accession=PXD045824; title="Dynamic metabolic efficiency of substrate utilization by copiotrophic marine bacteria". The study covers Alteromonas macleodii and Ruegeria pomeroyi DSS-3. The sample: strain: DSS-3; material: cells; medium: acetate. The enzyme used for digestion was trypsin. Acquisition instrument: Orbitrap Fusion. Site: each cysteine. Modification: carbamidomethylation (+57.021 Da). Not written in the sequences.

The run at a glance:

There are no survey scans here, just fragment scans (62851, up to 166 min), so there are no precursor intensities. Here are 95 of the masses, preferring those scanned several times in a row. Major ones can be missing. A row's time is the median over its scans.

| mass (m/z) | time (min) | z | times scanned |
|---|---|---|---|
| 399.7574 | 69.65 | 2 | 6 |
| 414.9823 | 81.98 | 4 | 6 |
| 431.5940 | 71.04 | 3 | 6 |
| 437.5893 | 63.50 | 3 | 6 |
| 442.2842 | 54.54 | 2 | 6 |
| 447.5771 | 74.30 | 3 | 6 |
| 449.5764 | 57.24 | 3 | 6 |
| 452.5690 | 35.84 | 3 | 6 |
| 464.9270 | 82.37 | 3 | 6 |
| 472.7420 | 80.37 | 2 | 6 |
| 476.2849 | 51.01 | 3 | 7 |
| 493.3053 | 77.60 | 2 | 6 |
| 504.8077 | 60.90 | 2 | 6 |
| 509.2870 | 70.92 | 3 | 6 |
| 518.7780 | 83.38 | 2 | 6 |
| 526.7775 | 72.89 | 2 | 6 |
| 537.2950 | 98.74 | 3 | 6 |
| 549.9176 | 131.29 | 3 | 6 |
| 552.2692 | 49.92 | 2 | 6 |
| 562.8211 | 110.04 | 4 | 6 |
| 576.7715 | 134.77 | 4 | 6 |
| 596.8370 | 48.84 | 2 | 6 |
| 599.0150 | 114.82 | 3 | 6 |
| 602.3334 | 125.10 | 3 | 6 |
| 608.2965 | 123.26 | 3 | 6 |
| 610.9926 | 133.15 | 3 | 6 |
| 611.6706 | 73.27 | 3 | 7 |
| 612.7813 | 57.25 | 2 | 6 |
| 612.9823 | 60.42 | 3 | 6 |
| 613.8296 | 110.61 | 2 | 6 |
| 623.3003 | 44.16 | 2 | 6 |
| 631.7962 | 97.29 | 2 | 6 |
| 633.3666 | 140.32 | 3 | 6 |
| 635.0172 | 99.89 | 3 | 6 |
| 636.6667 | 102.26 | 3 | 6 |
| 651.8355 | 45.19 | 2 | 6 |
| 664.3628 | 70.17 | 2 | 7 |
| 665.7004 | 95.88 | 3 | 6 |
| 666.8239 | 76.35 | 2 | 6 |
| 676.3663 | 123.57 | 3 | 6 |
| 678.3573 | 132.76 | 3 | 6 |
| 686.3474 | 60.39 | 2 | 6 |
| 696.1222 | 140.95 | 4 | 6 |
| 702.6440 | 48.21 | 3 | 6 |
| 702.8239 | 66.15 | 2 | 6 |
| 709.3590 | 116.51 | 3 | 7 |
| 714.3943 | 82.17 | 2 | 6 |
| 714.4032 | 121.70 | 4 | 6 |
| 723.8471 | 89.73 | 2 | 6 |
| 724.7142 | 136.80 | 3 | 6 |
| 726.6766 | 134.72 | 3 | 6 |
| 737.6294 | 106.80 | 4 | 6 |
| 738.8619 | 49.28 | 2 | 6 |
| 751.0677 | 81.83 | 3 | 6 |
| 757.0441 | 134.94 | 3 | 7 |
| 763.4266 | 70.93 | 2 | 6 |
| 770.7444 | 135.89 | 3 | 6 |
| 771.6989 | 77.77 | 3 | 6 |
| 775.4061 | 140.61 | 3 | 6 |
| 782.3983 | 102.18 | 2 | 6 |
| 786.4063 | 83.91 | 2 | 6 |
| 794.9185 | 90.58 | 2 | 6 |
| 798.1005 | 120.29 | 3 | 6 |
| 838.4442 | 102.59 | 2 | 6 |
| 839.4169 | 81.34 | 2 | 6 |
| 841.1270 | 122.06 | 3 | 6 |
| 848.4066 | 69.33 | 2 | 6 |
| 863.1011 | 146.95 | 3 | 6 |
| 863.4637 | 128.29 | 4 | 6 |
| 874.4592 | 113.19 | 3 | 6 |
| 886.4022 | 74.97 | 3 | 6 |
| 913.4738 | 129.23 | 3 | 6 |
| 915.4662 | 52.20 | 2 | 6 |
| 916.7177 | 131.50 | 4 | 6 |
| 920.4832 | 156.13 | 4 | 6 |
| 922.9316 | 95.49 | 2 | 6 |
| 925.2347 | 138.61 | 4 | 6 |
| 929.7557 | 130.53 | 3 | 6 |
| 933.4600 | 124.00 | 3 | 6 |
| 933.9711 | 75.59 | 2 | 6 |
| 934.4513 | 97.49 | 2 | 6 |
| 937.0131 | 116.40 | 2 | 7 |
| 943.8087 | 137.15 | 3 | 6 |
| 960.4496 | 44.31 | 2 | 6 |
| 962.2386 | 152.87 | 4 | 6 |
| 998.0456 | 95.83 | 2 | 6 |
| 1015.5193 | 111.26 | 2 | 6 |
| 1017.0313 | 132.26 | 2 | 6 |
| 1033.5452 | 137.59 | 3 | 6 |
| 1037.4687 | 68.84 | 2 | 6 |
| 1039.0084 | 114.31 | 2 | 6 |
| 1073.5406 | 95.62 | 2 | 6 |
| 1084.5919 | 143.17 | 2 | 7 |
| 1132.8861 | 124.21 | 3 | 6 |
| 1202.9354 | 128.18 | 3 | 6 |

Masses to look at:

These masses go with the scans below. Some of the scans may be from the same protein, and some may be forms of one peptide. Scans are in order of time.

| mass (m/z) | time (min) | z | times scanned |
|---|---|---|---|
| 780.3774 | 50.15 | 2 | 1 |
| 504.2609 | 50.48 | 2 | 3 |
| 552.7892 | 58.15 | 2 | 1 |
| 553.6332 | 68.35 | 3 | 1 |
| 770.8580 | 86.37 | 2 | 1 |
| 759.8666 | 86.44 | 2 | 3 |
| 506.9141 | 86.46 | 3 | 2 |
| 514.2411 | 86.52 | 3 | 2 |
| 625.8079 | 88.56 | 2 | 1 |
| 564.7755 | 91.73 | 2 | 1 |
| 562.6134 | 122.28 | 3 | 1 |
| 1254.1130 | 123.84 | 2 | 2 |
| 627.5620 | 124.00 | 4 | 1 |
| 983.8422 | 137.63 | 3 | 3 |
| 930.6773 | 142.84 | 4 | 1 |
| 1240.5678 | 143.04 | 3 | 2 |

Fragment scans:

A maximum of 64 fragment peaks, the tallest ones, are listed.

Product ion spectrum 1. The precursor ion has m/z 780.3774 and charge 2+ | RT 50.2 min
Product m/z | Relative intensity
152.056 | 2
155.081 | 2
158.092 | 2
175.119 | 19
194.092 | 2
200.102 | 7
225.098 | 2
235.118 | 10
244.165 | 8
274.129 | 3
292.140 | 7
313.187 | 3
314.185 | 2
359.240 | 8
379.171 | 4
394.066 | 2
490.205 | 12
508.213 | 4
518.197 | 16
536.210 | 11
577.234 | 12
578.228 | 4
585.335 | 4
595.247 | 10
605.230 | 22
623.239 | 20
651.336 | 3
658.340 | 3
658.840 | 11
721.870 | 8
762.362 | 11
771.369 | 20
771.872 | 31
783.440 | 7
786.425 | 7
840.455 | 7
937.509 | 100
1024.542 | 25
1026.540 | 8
Sequences that fit:
* EDGPHSPGPTPEAIR (prob. 99%)
Peak identities: 175.119 (y1) | 359.240 (y3) | 585.335 (y5) | 783.440 (y7) | 840.455 (y8) | 937.509 (y9) | 1024.542 (y10) | 658.340 (y13^2) | 536.210 (b5) | 623.239 (b6) | 158.092 (y1-17) | 518.197 (b5-18) | 605.230 (b6-18) | 508.213 (a5) | 595.247 (a6) | 771.369 (precursor-18^2) | 155.081 (internal GP) | 225.098 (internal HS) | 235.118 (internal PH) | 292.140 (internal GPH) | 379.171 (internal GPHS) | 771.872 (precursor-18^2 M+1)

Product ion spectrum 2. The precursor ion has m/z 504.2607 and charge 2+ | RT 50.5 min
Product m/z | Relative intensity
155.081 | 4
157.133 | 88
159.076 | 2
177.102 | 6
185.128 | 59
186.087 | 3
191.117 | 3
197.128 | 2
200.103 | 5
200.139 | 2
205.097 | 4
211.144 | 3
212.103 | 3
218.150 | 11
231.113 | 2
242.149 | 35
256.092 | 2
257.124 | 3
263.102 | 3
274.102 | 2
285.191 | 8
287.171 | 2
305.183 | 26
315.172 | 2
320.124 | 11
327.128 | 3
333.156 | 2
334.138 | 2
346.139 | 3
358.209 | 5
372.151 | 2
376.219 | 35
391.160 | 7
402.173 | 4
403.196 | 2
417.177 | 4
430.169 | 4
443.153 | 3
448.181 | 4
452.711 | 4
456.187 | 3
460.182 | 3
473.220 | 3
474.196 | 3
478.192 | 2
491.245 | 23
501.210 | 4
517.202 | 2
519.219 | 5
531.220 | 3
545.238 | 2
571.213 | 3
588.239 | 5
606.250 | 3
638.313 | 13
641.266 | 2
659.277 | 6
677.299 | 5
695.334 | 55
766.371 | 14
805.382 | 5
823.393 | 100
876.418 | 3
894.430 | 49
Sequences that fit:
* LAGAGFDASAK (prob. 99%)
Peak identities: 218.150 (y2) | 305.183 (y3) | 376.219 (y4) | 491.245 (y5) | 638.313 (y6) | 695.334 (y7) | 766.371 (y8) | 823.393 (y9) | 894.430 (y10) | 185.128 (b2) | 242.149 (b3) | 200.139 (y2-18) | 287.171 (y3-18) | 358.209 (y4-18) | 805.382 (y9-18) | 403.196 (y9-18^2) | 876.418 (y10-18) | 157.133 (a2) | 159.076 (internal AS) | 177.102 (internal GF-28) | 186.087 (internal GAG) | 200.103 (internal AGA) | 205.097 (internal GF) | 256.092 (internal DAS-18) | 257.124 (internal AGAG) | 263.102 (internal FD) | 274.102 (internal DAS) | 320.124 (internal GFD) | 333.156 (internal GAGF) | 334.138 (internal FDA) | 391.160 (internal AGFD)

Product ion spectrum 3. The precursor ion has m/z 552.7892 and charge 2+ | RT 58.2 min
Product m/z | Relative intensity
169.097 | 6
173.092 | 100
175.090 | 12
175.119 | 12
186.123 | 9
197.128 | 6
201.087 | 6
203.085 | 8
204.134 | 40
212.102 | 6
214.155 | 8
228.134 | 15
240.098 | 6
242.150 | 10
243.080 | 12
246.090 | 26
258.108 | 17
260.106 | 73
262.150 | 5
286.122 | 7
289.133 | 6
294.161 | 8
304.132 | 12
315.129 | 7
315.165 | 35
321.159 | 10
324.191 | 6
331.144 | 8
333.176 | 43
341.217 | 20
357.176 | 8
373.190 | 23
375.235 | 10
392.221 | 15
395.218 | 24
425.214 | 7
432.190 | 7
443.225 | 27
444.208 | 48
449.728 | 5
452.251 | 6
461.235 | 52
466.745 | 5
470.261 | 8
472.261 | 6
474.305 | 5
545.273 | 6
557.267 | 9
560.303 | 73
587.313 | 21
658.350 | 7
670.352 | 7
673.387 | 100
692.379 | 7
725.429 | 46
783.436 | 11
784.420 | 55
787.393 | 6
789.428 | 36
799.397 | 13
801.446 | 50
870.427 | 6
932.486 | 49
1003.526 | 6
Sequences that fit:
* TAMQLVQEGK (prob. 99%)
Peak identities: 204.134 (y2) | 333.176 (y3) | 461.235 (y4) | 560.303 (y5) | 673.387 (y6) | 801.446 (y7) | 932.486 (y8) | 466.745 (y8^2) | 1003.526 (y9) | 173.092 (b2) | 304.132 (b3) | 432.190 (b4) | 545.273 (b5) | 186.123 (y2-18) | 315.165 (y3-18) | 443.225 (y4-18) | 444.208 (y4-17) | 783.436 (y7-18) | 784.420 (y7-17) | 392.221 (y7-18^2) | 286.122 (b3-18) | 175.090 (internal AM-28) | 203.085 (internal AM) | 214.155 (internal QL-28) | 228.134 (internal VQ) | 240.098 (internal QE-18) | 242.150 (internal QL) | 258.108 (internal QE) | 260.106 (internal MQ) | 315.129 (internal QEG) | 331.144 (internal AMQ) | 341.217 (internal QLV) | 357.176 (internal VQE) | 373.190 (internal MQL) | 470.261 (internal LVQE) | 472.261 (internal MQLV)
Probably mixed in: ARAEELEAEAPDTVR (3+, m/z 552.94): 175.119 (y1) | 375.235 (y3) | 557.267 (b5) | 587.313 (y5) | 658.350 (y6) | 670.352 (b6) | 787.393 (y7) | 799.397 (b7) | 870.427 (b8)

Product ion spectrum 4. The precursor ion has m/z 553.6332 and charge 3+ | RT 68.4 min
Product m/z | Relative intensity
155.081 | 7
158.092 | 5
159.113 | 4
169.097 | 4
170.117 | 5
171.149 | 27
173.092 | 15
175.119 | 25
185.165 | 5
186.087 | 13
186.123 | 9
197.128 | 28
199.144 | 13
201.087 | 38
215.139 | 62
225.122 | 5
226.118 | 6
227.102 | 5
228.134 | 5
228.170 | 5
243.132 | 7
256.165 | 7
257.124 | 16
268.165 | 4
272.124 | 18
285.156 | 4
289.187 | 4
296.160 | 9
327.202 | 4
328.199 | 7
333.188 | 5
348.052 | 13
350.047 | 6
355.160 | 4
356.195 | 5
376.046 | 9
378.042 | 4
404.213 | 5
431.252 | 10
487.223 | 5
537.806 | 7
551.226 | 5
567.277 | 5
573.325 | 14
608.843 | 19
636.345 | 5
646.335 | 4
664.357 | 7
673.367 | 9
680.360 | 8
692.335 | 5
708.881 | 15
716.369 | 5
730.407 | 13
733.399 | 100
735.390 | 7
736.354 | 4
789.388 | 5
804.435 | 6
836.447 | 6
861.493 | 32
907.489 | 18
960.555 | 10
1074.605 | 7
Sequences that fit:
* EIAEAANVKPNTFVR (prob. 99%)
Peak identities: 175.119 (y1) | 636.345 (y5) | 733.399 (y6) | 861.493 (y7) | 431.252 (y7^2) | 960.555 (y8) | 1074.605 (y9) | 537.806 (y9^2) | 573.325 (y10^2) | 608.843 (y11^2) | 673.367 (y12^2) | 708.881 (y13^2) | 243.132 (b2) | 158.092 (y1-17) | 716.369 (y6-17) | 664.357 (y12-18^2) | 225.122 (b2-18) | 296.160 (b3-18) | 567.277 (b6-18) | 215.139 (a2) | 173.092 (internal AE-28) | 186.087 (internal AN) | 201.087 (internal AE) | 228.170 (internal VK) | 257.124 (internal AAN) | 272.124 (internal AEA) | 285.156 (internal ANV) | 356.195 (internal AANV)

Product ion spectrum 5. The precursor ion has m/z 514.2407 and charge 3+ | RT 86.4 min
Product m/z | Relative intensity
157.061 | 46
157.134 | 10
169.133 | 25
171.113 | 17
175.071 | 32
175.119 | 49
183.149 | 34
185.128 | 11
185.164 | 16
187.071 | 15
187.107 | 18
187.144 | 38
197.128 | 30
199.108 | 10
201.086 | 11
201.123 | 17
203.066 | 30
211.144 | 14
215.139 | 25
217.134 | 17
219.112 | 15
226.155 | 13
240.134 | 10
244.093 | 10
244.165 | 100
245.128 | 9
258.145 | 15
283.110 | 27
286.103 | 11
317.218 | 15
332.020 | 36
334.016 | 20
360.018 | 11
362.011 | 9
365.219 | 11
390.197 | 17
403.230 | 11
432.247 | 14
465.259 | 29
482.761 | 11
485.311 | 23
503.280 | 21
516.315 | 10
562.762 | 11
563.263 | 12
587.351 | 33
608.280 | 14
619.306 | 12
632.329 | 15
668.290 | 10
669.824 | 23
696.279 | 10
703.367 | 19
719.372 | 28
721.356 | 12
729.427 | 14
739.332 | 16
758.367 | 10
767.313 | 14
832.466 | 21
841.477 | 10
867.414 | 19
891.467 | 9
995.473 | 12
Sequences that fit:
* SDTLEQAAAELNEK plus a sodium ion in place of a proton (+21.982 Da), site not determined (prob. 90%)
Peak identities: 390.197 (y3) | 503.280 (y4) | 632.329 (y5) | 703.367 (y6) | 562.762 (y10^2) | 619.306 (y11^2) | 669.824 (y12^2) | 203.066 (b2) | 696.279 (b6) | 767.313 (b7) | 258.145 (y2-18) | 286.103 (b3-18) | 175.071 (a2) | 563.263 (y10^2 M+1)

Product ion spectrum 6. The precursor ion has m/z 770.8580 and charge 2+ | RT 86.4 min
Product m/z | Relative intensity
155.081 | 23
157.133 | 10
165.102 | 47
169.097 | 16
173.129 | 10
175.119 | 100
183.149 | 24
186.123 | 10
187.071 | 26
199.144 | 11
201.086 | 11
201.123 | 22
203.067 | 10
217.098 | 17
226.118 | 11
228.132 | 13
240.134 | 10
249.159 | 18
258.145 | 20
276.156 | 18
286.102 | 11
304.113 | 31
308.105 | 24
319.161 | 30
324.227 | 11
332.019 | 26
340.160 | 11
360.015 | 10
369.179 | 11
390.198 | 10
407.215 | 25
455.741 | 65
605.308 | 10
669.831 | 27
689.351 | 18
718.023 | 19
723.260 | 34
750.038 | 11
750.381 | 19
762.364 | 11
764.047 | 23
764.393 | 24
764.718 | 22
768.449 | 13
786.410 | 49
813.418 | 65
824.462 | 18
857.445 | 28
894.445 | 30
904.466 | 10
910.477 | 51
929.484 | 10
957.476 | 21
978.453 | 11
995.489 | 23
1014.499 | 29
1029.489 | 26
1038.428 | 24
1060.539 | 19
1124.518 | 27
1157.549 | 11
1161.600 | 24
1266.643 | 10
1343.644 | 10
Sequences that fit:
* SDTLEQAAAELNEK with a sodium ion in place of a proton (+21.982 Da); the site is not settled (prob. 40%)
Peak identities: 276.156 (y2) | 390.198 (y3) | 995.489 (y9) | 1124.518 (y10) | 669.831 (y12^2) | 203.067 (b2) | 304.113 (b3) | 1038.428 (b10) | 258.145 (y2-18) | 978.453 (y9-17) | 286.102 (b3-18)

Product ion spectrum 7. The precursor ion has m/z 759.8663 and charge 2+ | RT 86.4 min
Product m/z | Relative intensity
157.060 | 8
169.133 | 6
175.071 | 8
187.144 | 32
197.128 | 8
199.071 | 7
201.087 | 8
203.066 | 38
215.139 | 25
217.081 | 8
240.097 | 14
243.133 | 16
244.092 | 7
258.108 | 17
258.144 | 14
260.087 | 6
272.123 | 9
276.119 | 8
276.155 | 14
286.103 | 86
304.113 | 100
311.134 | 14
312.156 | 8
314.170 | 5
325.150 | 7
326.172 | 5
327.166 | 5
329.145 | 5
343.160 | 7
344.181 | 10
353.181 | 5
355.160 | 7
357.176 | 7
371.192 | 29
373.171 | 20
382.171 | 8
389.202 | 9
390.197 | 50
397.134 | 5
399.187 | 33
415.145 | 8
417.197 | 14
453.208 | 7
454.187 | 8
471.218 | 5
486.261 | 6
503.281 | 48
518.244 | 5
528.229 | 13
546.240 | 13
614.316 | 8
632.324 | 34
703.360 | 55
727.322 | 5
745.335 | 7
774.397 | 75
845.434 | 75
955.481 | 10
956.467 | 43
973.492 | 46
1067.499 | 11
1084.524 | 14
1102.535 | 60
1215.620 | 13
Against scan 5, this peptide measures about 21.98 Da lighter. Shared peaks include scan 5's b2, y3, y4, y5 and y6. Moved by the same mass: scan 5's b7 to 745.335.
Sequences that fit:
* SDTLEQAAAELNEK (prob. 99%)
Peak identities: 276.155 (y2) | 390.197 (y3) | 503.281 (y4) | 632.324 (y5) | 703.360 (y6) | 774.397 (y7) | 845.434 (y8) | 973.492 (y9) | 1102.535 (y10) | 1215.620 (y11) | 203.066 (b2) | 304.113 (b3) | 417.197 (b4) | 546.240 (b5) | 745.335 (b7) | 258.144 (y2-18) | 373.171 (y3-17) | 614.316 (y5-18) | 955.481 (y9-18) | 956.467 (y9-17) | 1084.524 (y10-18) | 286.103 (b3-18) | 399.187 (b4-18) | 528.229 (b5-18) | 727.322 (b7-18) | 175.071 (a2) | 276.119 (a3) | 389.202 (a4) | 518.244 (a5) | 187.144 (internal TL-28) | 197.128 (internal TL-18) | 199.071 (internal DT-18) | 201.087 (internal AE) | 215.139 (internal TL) | 217.081 (internal DT) | 240.097 (internal EQ-18) | 243.133 (internal LE) | 244.092 (internal NE) | 258.108 (internal EQ) | 272.123 (internal AAE) | 311.134 (internal EQA-18) | 314.170 (internal AEL) | 326.172 (internal TLE-18) | 329.145 (internal EQA) | 343.160 (internal AAAE) | 344.181 (internal TLE) | 353.181 (internal LEQ-18) | 357.176 (internal ELN) | 371.192 (internal LEQ)

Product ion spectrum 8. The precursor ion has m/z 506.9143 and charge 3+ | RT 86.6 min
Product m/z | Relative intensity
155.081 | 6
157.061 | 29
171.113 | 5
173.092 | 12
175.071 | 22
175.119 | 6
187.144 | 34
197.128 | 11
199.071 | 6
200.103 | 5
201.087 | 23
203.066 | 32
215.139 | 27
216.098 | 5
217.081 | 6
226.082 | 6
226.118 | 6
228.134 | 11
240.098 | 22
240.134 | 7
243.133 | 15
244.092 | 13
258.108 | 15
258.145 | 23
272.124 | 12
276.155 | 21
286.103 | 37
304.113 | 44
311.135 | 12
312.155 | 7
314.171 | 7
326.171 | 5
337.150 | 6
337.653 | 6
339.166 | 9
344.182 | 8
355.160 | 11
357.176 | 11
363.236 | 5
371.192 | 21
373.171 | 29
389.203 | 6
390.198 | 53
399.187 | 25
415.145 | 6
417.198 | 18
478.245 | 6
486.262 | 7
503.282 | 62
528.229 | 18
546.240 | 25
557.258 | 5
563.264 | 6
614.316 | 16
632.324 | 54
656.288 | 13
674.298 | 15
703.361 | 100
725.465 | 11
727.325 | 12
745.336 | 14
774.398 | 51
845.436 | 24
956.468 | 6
The same neutral mass as scan 7, in a different charge state and at about the same time. Shared peaks include scan 7's b7, y2, y3, y4, y5, y6, y7 and y8.
Sequences that fit:
* SDTLEQAAAELNEK (prob. 99%)
Peak identities: 276.155 (y2) | 390.198 (y3) | 503.282 (y4) | 632.324 (y5) | 703.361 (y6) | 774.398 (y7) | 845.436 (y8) | 203.066 (b2) | 304.113 (b3) | 417.198 (b4) | 546.240 (b5) | 674.298 (b6) | 745.336 (b7) | 258.145 (y2-18) | 373.171 (y3-17) | 614.316 (y5-18) | 956.468 (y9-17) | 478.245 (y9-18^2) | 286.103 (b3-18) | 399.187 (b4-18) | 528.229 (b5-18) | 656.288 (b6-18) | 727.325 (b7-18) | 175.071 (a2) | 389.203 (a4) | 173.092 (internal AE-28) | 187.144 (internal TL-28) | 197.128 (internal TL-18) | 199.071 (internal DT-18) | 200.103 (internal QA) | 201.087 (internal AE) | 215.139 (internal TL) | 216.098 (internal NE-28) | 217.081 (internal DT) | 226.082 (internal NE-18) | 228.134 (internal LN) | 240.098 (internal EQ-18) | 243.133 (internal LE) | 244.092 (internal NE) | 258.108 (internal EQ) | 272.124 (internal AAE) | 314.171 (internal AEL) | 326.171 (internal TLE-18) | 339.166 (internal ELN-18) | 344.182 (internal TLE) | 357.176 (internal ELN) | 371.192 (internal LEQ)

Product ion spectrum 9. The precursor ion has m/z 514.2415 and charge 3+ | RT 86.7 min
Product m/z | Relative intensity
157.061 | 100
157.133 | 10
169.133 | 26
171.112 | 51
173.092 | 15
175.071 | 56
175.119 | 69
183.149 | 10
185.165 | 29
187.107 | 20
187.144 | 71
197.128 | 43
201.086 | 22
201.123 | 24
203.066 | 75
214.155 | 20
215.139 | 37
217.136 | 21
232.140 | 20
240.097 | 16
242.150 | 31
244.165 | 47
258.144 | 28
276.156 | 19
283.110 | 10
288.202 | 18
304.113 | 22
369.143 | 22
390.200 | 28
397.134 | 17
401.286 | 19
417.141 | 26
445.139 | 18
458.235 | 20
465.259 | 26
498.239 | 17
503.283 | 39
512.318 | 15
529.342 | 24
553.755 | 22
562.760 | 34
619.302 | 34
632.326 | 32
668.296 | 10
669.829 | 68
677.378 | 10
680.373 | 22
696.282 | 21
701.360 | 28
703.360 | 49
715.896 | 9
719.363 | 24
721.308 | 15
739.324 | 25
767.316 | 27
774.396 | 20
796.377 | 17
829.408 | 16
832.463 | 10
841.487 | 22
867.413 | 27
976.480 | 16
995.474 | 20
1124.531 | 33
Same neutral mass and time as scan 5, whose b7, y3, y4, y5, y6, y10^2, y11^2 and y12^2 recur. So it is probably the same peptide, though this scan can't settle it alone.
Sequences that fit: unidentified

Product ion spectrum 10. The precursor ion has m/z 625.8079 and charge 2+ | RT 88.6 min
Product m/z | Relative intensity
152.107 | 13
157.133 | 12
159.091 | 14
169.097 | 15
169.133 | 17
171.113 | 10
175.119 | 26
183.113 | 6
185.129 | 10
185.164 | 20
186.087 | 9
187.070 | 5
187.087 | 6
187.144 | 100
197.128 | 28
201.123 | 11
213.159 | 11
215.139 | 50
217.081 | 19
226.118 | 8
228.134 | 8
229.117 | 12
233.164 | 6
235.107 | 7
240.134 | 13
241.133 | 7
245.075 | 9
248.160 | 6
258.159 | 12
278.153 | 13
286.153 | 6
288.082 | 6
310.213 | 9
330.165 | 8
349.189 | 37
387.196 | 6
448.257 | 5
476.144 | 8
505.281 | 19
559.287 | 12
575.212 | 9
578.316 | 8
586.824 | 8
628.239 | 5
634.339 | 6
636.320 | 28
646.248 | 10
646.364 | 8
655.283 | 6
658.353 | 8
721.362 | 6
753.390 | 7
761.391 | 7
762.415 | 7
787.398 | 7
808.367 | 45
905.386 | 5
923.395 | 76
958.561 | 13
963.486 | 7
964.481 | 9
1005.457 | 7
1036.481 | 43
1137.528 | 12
Sequences that fit:
* LTIDGDMGVAMK (prob. 99%)
Peak identities: 278.153 (y2) | 349.189 (y3) | 448.257 (y4) | 505.281 (y5) | 636.320 (y6) | 808.367 (y8) | 923.395 (y9) | 1036.481 (y10) | 1137.528 (y11) | 215.139 (b2) | 905.386 (y9-18) | 197.128 (b2-18) | 310.213 (b3-18) | 187.144 (a2) | 171.113 (internal VA) | 201.123 (internal ID-28) | 228.134 (internal GVA) | 229.117 (internal ID) | 288.082 (internal DGD) | 330.165 (internal TID)

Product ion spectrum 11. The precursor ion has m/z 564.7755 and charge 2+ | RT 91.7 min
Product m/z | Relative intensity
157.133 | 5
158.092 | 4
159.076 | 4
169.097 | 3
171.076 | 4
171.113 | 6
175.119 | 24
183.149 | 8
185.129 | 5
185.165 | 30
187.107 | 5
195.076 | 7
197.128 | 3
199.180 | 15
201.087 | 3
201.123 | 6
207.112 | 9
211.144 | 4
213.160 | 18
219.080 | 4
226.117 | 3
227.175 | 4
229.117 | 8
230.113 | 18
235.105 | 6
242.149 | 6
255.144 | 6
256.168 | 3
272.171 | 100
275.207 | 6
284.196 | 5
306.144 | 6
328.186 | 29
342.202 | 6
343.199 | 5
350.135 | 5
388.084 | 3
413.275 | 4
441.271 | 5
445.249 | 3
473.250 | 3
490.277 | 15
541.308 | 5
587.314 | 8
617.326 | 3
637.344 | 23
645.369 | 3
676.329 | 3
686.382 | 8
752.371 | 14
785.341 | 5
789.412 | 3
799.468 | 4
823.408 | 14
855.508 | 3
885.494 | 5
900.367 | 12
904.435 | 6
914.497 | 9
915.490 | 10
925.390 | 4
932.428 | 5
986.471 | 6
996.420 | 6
Sequences that fit:
* AAYADFPAFR (prob. 99%)
Peak identities: 175.119 (y1) | 490.277 (y4) | 637.344 (y5) | 752.371 (y6) | 823.408 (y7) | 986.471 (y8) | 306.144 (b3) | 158.092 (y1-17) | 473.250 (y4-17)
Probably mixed in: VLDLVLSDPR (2+, m/z 563.83): 213.160 (b2) | 272.171 (y2) | 328.186 (b3) | 441.271 (b4) | 587.314 (y5) | 686.382 (y6) | 799.468 (y7) | 914.497 (y8)

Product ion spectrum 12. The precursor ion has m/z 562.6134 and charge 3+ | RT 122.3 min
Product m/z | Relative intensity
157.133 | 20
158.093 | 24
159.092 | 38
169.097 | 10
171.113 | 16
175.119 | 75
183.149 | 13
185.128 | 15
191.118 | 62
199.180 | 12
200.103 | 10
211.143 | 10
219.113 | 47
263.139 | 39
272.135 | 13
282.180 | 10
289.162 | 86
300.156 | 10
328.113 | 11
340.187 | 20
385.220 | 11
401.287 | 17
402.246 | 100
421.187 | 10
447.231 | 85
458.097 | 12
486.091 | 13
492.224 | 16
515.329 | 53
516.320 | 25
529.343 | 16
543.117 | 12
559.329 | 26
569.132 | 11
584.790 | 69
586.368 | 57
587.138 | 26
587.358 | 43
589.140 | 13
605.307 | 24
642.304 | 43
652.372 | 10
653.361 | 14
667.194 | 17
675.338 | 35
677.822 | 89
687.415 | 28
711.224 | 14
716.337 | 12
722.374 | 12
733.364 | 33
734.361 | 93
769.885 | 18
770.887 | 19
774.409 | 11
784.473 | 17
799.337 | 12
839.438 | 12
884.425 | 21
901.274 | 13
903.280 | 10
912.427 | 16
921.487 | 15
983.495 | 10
Sequences that fit:
* FAIADMGAIVLDGSGAR with a sodium ion in place of a proton (+21.982 Da) (unlocalised) (prob. 90%)
Peak identities: 175.119 (y1) | 447.231 (y5) | 675.338 (y7) | 774.409 (y8) | 642.304 (y13^2) | 677.822 (y14^2) | 734.361 (y15^2) | 769.885 (y16^2) | 219.113 (b2) | 799.337 (b8) | 912.427 (b9) | 158.093 (y1-17) | 385.220 (b4-18) | 191.118 (a2) | 884.425 (a9)

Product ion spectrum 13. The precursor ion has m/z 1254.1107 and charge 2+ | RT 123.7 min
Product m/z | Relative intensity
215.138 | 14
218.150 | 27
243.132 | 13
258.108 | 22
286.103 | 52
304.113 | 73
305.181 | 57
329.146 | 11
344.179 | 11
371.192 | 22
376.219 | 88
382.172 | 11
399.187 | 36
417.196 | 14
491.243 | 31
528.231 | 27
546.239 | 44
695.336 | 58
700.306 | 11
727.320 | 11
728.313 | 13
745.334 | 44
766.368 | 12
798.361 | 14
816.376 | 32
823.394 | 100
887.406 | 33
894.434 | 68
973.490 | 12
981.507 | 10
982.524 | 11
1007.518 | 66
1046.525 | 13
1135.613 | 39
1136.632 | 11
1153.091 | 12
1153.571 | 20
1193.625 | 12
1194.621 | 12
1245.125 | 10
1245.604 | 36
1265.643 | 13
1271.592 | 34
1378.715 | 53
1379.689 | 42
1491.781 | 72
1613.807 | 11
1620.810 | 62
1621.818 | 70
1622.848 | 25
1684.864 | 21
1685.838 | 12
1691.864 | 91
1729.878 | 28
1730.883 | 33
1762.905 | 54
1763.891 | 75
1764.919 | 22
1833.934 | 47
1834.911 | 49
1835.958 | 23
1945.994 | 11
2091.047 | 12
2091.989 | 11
Compared with scan 8, this peptide measures about 988.49 Da heavier. The peaks in common include scan 8's b3, b4, b5 and b7. Moved by the same mass: scan 8's y4 to 1491.781 (y15 here), y5 to 1620.810 (y16 here), y6 to 1691.864 (y17 here), y7 to 1762.905 (y18 here), y8 to 1833.934 (y19 here).
Sequences that fit:
* SDTLEQAAAELNEKLAGAGFDASAK (prob. 99%)
Peak identities: 218.150 (y2) | 305.181 (y3) | 376.219 (y4) | 491.243 (y5) | 695.336 (y7) | 766.368 (y8) | 823.394 (y9) | 894.434 (y10) | 1007.518 (y11) | 1135.613 (y12) | 1378.715 (y14) | 1491.781 (y15) | 1620.810 (y16) | 1691.864 (y17) | 1762.905 (y18) | 1833.934 (y19) | 981.507 (y20^2) | 2091.047 (y21) | 1153.091 (y23^2) | 304.113 (b3) | 417.196 (b4) | 546.239 (b5) | 745.334 (b7) | 816.376 (b8) | 887.406 (b9) | 1613.807 (b15) | 1684.864 (b16) | 286.103 (b3-18) | 399.187 (b4-18) | 528.231 (b5-18) | 727.320 (b7-18) | 728.313 (b7-17) | 798.361 (b8-18) | 1245.125 (precursor-18^2) | 1245.604 (precursor-17^2) | 215.138 (internal TL) | 243.132 (internal LE) | 258.108 (internal EQ) | 329.146 (internal EQA) | 344.179 (internal TLE) | 371.192 (internal LEQ) | 1621.818 (y16 M+1)

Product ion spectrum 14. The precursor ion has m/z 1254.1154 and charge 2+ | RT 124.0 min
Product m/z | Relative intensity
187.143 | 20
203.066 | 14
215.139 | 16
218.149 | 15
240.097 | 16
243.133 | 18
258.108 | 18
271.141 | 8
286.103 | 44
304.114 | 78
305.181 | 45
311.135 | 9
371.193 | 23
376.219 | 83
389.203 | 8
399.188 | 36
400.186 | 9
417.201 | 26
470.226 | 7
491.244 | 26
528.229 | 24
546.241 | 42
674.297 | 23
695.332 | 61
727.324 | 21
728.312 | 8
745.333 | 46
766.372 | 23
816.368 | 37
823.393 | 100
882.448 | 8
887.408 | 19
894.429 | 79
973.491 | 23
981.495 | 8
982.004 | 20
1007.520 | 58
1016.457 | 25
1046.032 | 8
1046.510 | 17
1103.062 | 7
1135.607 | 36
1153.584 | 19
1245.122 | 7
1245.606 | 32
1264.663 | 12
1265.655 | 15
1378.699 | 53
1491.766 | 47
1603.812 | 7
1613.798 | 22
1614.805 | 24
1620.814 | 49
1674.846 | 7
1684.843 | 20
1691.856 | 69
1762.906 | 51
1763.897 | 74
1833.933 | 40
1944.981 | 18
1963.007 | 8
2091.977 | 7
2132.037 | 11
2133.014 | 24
The same precursor as scan 13 and at about the same time. Shared peaks include scan 13's y12, y14, y15, y16, y17, y18, y19 and y20^2.
Sequences that fit:
* SDTLEQAAAELNEKLAGAGFDASAK (prob. 99%)
Peak identities: 218.149 (y2) | 305.181 (y3) | 376.219 (y4) | 491.244 (y5) | 695.332 (y7) | 766.372 (y8) | 823.393 (y9) | 894.429 (y10) | 1007.520 (y11) | 1135.607 (y12) | 1264.663 (y13) | 1378.699 (y14) | 1491.766 (y15) | 1620.814 (y16) | 1691.856 (y17) | 1762.906 (y18) | 1833.933 (y19) | 981.495 (y20^2) | 1046.032 (y21^2) | 203.066 (b2) | 304.114 (b3) | 417.201 (b4) | 546.241 (b5) | 674.297 (b6) | 745.333 (b7) | 816.368 (b8) | 887.408 (b9) | 1016.457 (b10) | 1613.798 (b15) | 1684.843 (b16) | 2132.037 (b21) | 1603.812 (y16-17) | 1674.846 (y17-17) | 1944.981 (y20-17) | 286.103 (b3-18) | 399.188 (b4-18) | 528.229 (b5-18) | 727.324 (b7-18) | 728.312 (b7-17) | 389.203 (a4) | 1245.122 (precursor-18^2) | 1245.606 (precursor-17^2) | 187.143 (internal TL-28) | 215.139 (internal TL) | 240.097 (internal EQ-18) | 243.133 (internal LE) | 258.108 (internal EQ) | 271.141 (internal QAA) | 371.193 (internal LEQ) | 1614.805 (b15 M+1) | 1763.897 (y18 M+1)

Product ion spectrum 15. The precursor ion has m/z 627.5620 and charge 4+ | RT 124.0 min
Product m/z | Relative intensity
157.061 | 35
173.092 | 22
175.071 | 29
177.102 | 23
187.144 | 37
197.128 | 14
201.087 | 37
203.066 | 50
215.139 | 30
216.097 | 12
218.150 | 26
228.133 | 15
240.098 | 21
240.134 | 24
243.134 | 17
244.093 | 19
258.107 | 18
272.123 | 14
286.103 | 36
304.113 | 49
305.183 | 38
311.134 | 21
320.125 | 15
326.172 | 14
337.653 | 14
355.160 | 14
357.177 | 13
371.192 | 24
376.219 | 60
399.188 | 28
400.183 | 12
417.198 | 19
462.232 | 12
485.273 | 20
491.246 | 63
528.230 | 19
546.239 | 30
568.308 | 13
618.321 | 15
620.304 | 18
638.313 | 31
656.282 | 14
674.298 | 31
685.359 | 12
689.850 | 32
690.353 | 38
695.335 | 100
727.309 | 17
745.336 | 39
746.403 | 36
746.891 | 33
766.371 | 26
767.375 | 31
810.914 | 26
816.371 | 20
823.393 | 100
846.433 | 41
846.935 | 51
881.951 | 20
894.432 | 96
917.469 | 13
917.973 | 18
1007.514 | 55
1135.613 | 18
Same neutral mass as scan 14, at another charge and at about the same time. Shared peaks include scan 14's y4, y5, y7, y8, y9, y10, y11 and y12.
Sequences that fit:
* SDTLEQAAAELNEKLAGAGFDASAK (prob. 99%)
Peak identities: 218.150 (y2) | 305.183 (y3) | 376.219 (y4) | 491.246 (y5) | 638.313 (y6) | 695.335 (y7) | 766.371 (y8) | 823.393 (y9) | 894.432 (y10) | 1007.514 (y11) | 1135.613 (y12) | 568.308 (y12^2) | 689.850 (y14^2) | 810.914 (y16^2) | 846.433 (y17^2) | 881.951 (y18^2) | 917.469 (y19^2) | 203.066 (b2) | 304.113 (b3) | 417.198 (b4) | 546.239 (b5) | 674.298 (b6) | 745.336 (b7) | 816.371 (b8) | 620.304 (y6-18) | 286.103 (b3-18) | 399.188 (b4-18) | 528.230 (b5-18) | 656.282 (b6-18) | 175.071 (a2) | 173.092 (internal AE-28) | 187.144 (internal TL-28) | 197.128 (internal TL-18) | 201.087 (internal AE) | 215.139 (internal TL) | 216.097 (internal NE-28) | 228.133 (internal LN) | 240.098 (internal EQ-18) | 243.134 (internal LE) | 244.093 (internal NE) | 258.107 (internal EQ) | 272.123 (internal AAE) | 320.125 (internal GFD) | 357.177 (internal ELN) | 371.192 (internal LEQ) | 400.183 (internal EQAA) | 485.273 (internal LNEK) | 690.353 (y14^2 M+1) | 846.935 (y17^2 M+1) | 917.973 (y19^2 M+1)

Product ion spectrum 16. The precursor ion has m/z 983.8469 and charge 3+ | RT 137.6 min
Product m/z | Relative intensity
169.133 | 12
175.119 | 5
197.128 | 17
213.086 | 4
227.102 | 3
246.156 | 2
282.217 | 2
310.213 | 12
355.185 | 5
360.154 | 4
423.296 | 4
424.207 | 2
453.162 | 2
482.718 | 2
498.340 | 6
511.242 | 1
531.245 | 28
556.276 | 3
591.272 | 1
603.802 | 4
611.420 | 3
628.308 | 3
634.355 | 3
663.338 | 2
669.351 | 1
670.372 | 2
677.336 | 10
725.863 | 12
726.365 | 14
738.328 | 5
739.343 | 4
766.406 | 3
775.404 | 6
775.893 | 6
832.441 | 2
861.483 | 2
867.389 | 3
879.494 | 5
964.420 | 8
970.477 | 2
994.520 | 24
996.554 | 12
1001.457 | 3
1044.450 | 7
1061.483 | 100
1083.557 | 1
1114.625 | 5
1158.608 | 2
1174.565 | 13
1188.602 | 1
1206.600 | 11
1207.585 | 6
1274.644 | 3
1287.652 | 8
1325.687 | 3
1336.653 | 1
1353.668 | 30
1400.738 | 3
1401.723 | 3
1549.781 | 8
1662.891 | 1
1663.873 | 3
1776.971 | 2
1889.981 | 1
Sequences that fit:
* VVDLTHTLDPDFPVIILPPEFGQCAR (prob. 99%)
Peak identities: 175.119 (y1) | 246.156 (y2) | 591.272 (y5) | 738.328 (y6) | 867.389 (y7) | 964.420 (y8) | 482.718 (y8^2) | 1061.483 (y9) | 531.245 (y9^2) | 1174.565 (y10) | 1287.652 (y11) | 1400.738 (y12) | 766.406 (b7) | 879.494 (b8) | 994.520 (b9) | 1206.600 (b11) | 603.802 (b11^2) | 1353.668 (b12) | 677.336 (b12^2) | 725.863 (b13^2) | 1549.781 (b14) | 775.404 (b14^2) | 1662.891 (b15) | 1044.450 (y9-17) | 1083.557 (y19-18^2) | 861.483 (b8-18) | 1188.602 (b11-18) | 169.133 (internal PV-28) | 197.128 (internal PV) | 213.086 (internal DP) | 227.102 (internal PE) | 310.213 (internal PVI) | 360.154 (internal PDF) | 423.296 (internal PVII) | 556.276 (internal PDFPV) | 726.365 (b13^2 M+1)

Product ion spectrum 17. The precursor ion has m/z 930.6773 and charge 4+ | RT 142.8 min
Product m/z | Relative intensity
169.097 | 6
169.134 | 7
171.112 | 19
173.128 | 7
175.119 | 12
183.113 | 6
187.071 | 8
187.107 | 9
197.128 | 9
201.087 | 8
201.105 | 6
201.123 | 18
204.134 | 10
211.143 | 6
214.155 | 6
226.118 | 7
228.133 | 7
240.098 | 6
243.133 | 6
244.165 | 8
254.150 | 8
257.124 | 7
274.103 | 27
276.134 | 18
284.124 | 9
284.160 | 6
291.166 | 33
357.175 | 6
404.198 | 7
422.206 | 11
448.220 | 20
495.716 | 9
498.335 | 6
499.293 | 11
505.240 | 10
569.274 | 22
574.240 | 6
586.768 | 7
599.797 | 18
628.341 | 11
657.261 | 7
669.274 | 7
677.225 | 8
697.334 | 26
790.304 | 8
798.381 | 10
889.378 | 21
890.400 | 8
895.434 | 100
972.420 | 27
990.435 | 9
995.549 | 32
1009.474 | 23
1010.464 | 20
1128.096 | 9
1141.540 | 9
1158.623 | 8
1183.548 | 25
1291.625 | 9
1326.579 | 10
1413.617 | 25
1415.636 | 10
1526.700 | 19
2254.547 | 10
Sequences that fit:
* ISDEETDVTLSADAETFQQILSGEMNPTGAFMSGK (prob. 90%)
Peak identities: 204.134 (y2) | 291.166 (y3) | 422.206 (y4) | 569.274 (y5) | 697.334 (y7) | 798.381 (y8) | 895.434 (y9) | 448.220 (y9^2) | 1009.474 (y10) | 505.240 (y10^2) | 1326.579 (y13) | 1413.617 (y14) | 1526.700 (y15) | 201.123 (b2) | 574.240 (b5) | 790.304 (b7) | 889.378 (b8) | 187.107 (y2-17) | 404.198 (y4-18) | 276.134 (y5-18^2) | 183.113 (b2-18) | 972.420 (b9-18) | 173.128 (a2) | 187.071 (internal AD) | 201.087 (internal AE) | 257.124 (internal QQ) | 274.103 (internal SAD)

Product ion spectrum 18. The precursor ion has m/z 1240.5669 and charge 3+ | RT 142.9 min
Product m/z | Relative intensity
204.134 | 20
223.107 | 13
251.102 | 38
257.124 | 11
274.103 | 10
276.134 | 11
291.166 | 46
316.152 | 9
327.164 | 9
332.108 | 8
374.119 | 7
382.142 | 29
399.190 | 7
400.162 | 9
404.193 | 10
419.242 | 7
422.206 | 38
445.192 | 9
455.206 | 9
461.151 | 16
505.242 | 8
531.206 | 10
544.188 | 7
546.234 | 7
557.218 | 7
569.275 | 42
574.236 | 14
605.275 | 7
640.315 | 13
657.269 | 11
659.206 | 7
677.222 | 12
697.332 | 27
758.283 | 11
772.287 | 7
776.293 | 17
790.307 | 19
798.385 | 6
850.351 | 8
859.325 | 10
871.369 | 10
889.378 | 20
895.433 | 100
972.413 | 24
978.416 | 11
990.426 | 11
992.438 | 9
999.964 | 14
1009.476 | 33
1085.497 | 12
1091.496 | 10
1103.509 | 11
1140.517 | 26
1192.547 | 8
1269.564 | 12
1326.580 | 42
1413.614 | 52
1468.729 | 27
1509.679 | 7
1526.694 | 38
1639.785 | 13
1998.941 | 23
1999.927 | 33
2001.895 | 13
Same neutral mass as scan 17, in a different charge state and at about the same time. Recurring here: that scan's y7, y8, y9, y10, y10^2, y13, y14 and y15.
Sequences that fit:
* ISDEETDVTLSADAETFQQILSGEMNPTGAFMSGK (prob. 99%)
Peak identities: 204.134 (y2) | 291.166 (y3) | 422.206 (y4) | 569.275 (y5) | 640.315 (y6) | 697.332 (y7) | 798.385 (y8) | 895.433 (y9) | 1009.476 (y10) | 505.242 (y10^2) | 1140.517 (y11) | 1269.564 (y12) | 1326.580 (y13) | 1413.614 (y14) | 1526.694 (y15) | 1639.785 (y16) | 316.152 (b3) | 445.192 (b4) | 574.236 (b5) | 790.307 (b7) | 889.378 (b8) | 990.426 (b9) | 1103.509 (b10) | 404.193 (y4-18) | 276.134 (y5-18^2) | 1509.679 (y15-17) | 657.269 (b6-18) | 871.369 (b8-18) | 972.413 (b9-18) | 1085.497 (b10-18) | 257.124 (internal QQ) | 274.103 (internal SAD) | 327.164 (internal PTGA) | 332.108 (internal SDE) | 374.119 (internal DEE) | 461.151 (internal SDEE) | 605.275 (internal PTGAFM)

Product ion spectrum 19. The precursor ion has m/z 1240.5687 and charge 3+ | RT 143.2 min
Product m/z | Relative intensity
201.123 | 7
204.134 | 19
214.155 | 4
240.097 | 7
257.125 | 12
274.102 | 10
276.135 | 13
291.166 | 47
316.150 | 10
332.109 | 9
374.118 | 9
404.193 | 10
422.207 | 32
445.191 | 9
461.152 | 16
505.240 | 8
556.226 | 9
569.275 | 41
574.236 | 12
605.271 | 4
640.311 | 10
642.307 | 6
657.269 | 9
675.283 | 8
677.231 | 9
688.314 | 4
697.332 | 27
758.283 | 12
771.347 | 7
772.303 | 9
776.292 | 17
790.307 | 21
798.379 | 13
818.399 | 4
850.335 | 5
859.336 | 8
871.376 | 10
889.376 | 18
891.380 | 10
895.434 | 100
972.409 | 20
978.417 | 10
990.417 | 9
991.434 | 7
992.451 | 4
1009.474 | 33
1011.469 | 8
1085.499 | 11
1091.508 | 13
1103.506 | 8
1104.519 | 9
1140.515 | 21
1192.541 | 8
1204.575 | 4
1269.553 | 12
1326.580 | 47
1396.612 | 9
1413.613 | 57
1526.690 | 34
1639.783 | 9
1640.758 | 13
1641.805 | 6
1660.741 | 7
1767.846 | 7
Same neutral mass as scan 17, at another charge and at about the same time. Recurring here: scan 17's y7, y8, y9, y10, y10^2, y13, y14 and y15.
Sequences that fit:
* ISDEETDVTLSADAETFQQILSGEMNPTGAFMSGK (prob. 99%)
Peak identities: 204.134 (y2) | 291.166 (y3) | 422.207 (y4) | 569.275 (y5) | 640.311 (y6) | 697.332 (y7) | 798.379 (y8) | 895.434 (y9) | 1009.474 (y10) | 505.240 (y10^2) | 1140.515 (y11) | 1269.553 (y12) | 1326.580 (y13) | 1413.613 (y14) | 1526.690 (y15) | 1639.783 (y16) | 1767.846 (y17) | 201.123 (b2) | 316.150 (b3) | 445.191 (b4) | 574.236 (b5) | 675.283 (b6) | 790.307 (b7) | 889.376 (b8) | 990.417 (b9) | 1103.506 (b10) | 404.193 (y4-18) | 276.135 (y5-18^2) | 992.451 (y10-17) | 556.226 (b5-18) | 657.269 (b6-18) | 772.303 (b7-18) | 972.409 (b9-18) | 1085.499 (b10-18) | 257.125 (internal QQ) | 274.102 (internal SAD) | 332.109 (internal SDE) | 374.118 (internal DEE) | 461.152 (internal SDEE) | 605.271 (internal PTGAFM) | 1104.519 (b10 M+1)

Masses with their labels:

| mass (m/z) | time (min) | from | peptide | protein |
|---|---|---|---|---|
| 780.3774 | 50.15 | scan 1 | EDGPHSPGPTPEAIR | Cyclase, putative (Q5LTG8) |
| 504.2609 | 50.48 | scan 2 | LAGAGFDASAK | Sterol carrier family protein (Q5LTJ9) |
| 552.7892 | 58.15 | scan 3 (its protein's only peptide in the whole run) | TAMQLVQEGK | Antitoxin Xre/MbcA/ParS-like toxin-binding domain-containing protein (Q5LL86) (rests on one peptide) |
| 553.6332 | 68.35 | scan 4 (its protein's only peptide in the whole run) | EIAEAANVKPNTFVR | SIS domain protein (Q5LT23) (rests on one peptide) |
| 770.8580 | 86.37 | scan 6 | SDTLEQAAAELNEK + a sodium ion in place of a proton (+21.982 Da) (site open) (only a guess) | Sterol carrier family protein (Q5LTJ9), if the peptide is right |
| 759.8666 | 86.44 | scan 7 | SDTLEQAAAELNEK | Sterol carrier family protein (Q5LTJ9) |
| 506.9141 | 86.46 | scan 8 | SDTLEQAAAELNEK | Sterol carrier family protein (Q5LTJ9) |
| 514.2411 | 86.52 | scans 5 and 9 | SDTLEQAAAELNEK, carrying a sodium ion in place of a proton (+21.982 Da) at an undetermined site | Sterol carrier family protein (Q5LTJ9) |
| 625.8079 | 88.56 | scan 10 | LTIDGDMGVAMK | Sterol carrier family protein (Q5LTJ9) |
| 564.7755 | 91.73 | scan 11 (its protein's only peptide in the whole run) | AAYADFPAFR | Peptidase M15A C-terminal domain-containing protein (Q5LTX2) (rests on one peptide) |
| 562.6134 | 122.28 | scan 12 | FAIADMGAIVLDGSGAR, carrying a sodium ion in place of a proton (+21.982 Da) at an undetermined site | Sterol carrier family protein (Q5LTJ9) |
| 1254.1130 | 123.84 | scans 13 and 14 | SDTLEQAAAELNEKLAGAGFDASAK | Sterol carrier family protein (Q5LTJ9) |
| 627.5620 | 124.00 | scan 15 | SDTLEQAAAELNEKLAGAGFDASAK | Sterol carrier family protein (Q5LTJ9) |
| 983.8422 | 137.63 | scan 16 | VVDLTHTLDPDFPVIILPPEFGQCAR | Cyclase, putative (Q5LTG8) |
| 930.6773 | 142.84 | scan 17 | ISDEETDVTLSADAETFQQILSGEMNPTGAFMSGK | Sterol carrier family protein (Q5LTJ9) |
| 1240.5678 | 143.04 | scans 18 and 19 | ISDEETDVTLSADAETFQQILSGEMNPTGAFMSGK | Sterol carrier family protein (Q5LTJ9) |

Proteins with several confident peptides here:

- Scans 1 and 16: 2 peptides of Cyclase, putative (SPO1446, Q5LTG8). These scans cover residues 18-43 and 160-174 of its 258 residues.
- Scans 2, 5, 7, 8, 10, 12, 13, 14, 15, 17, 18 and 19: 6 peptides of Sterol carrier family protein (SPO1415, Q5LTJ9). These scans cover residues 2-90 of its 96 residues. Scan 6 may belong here too.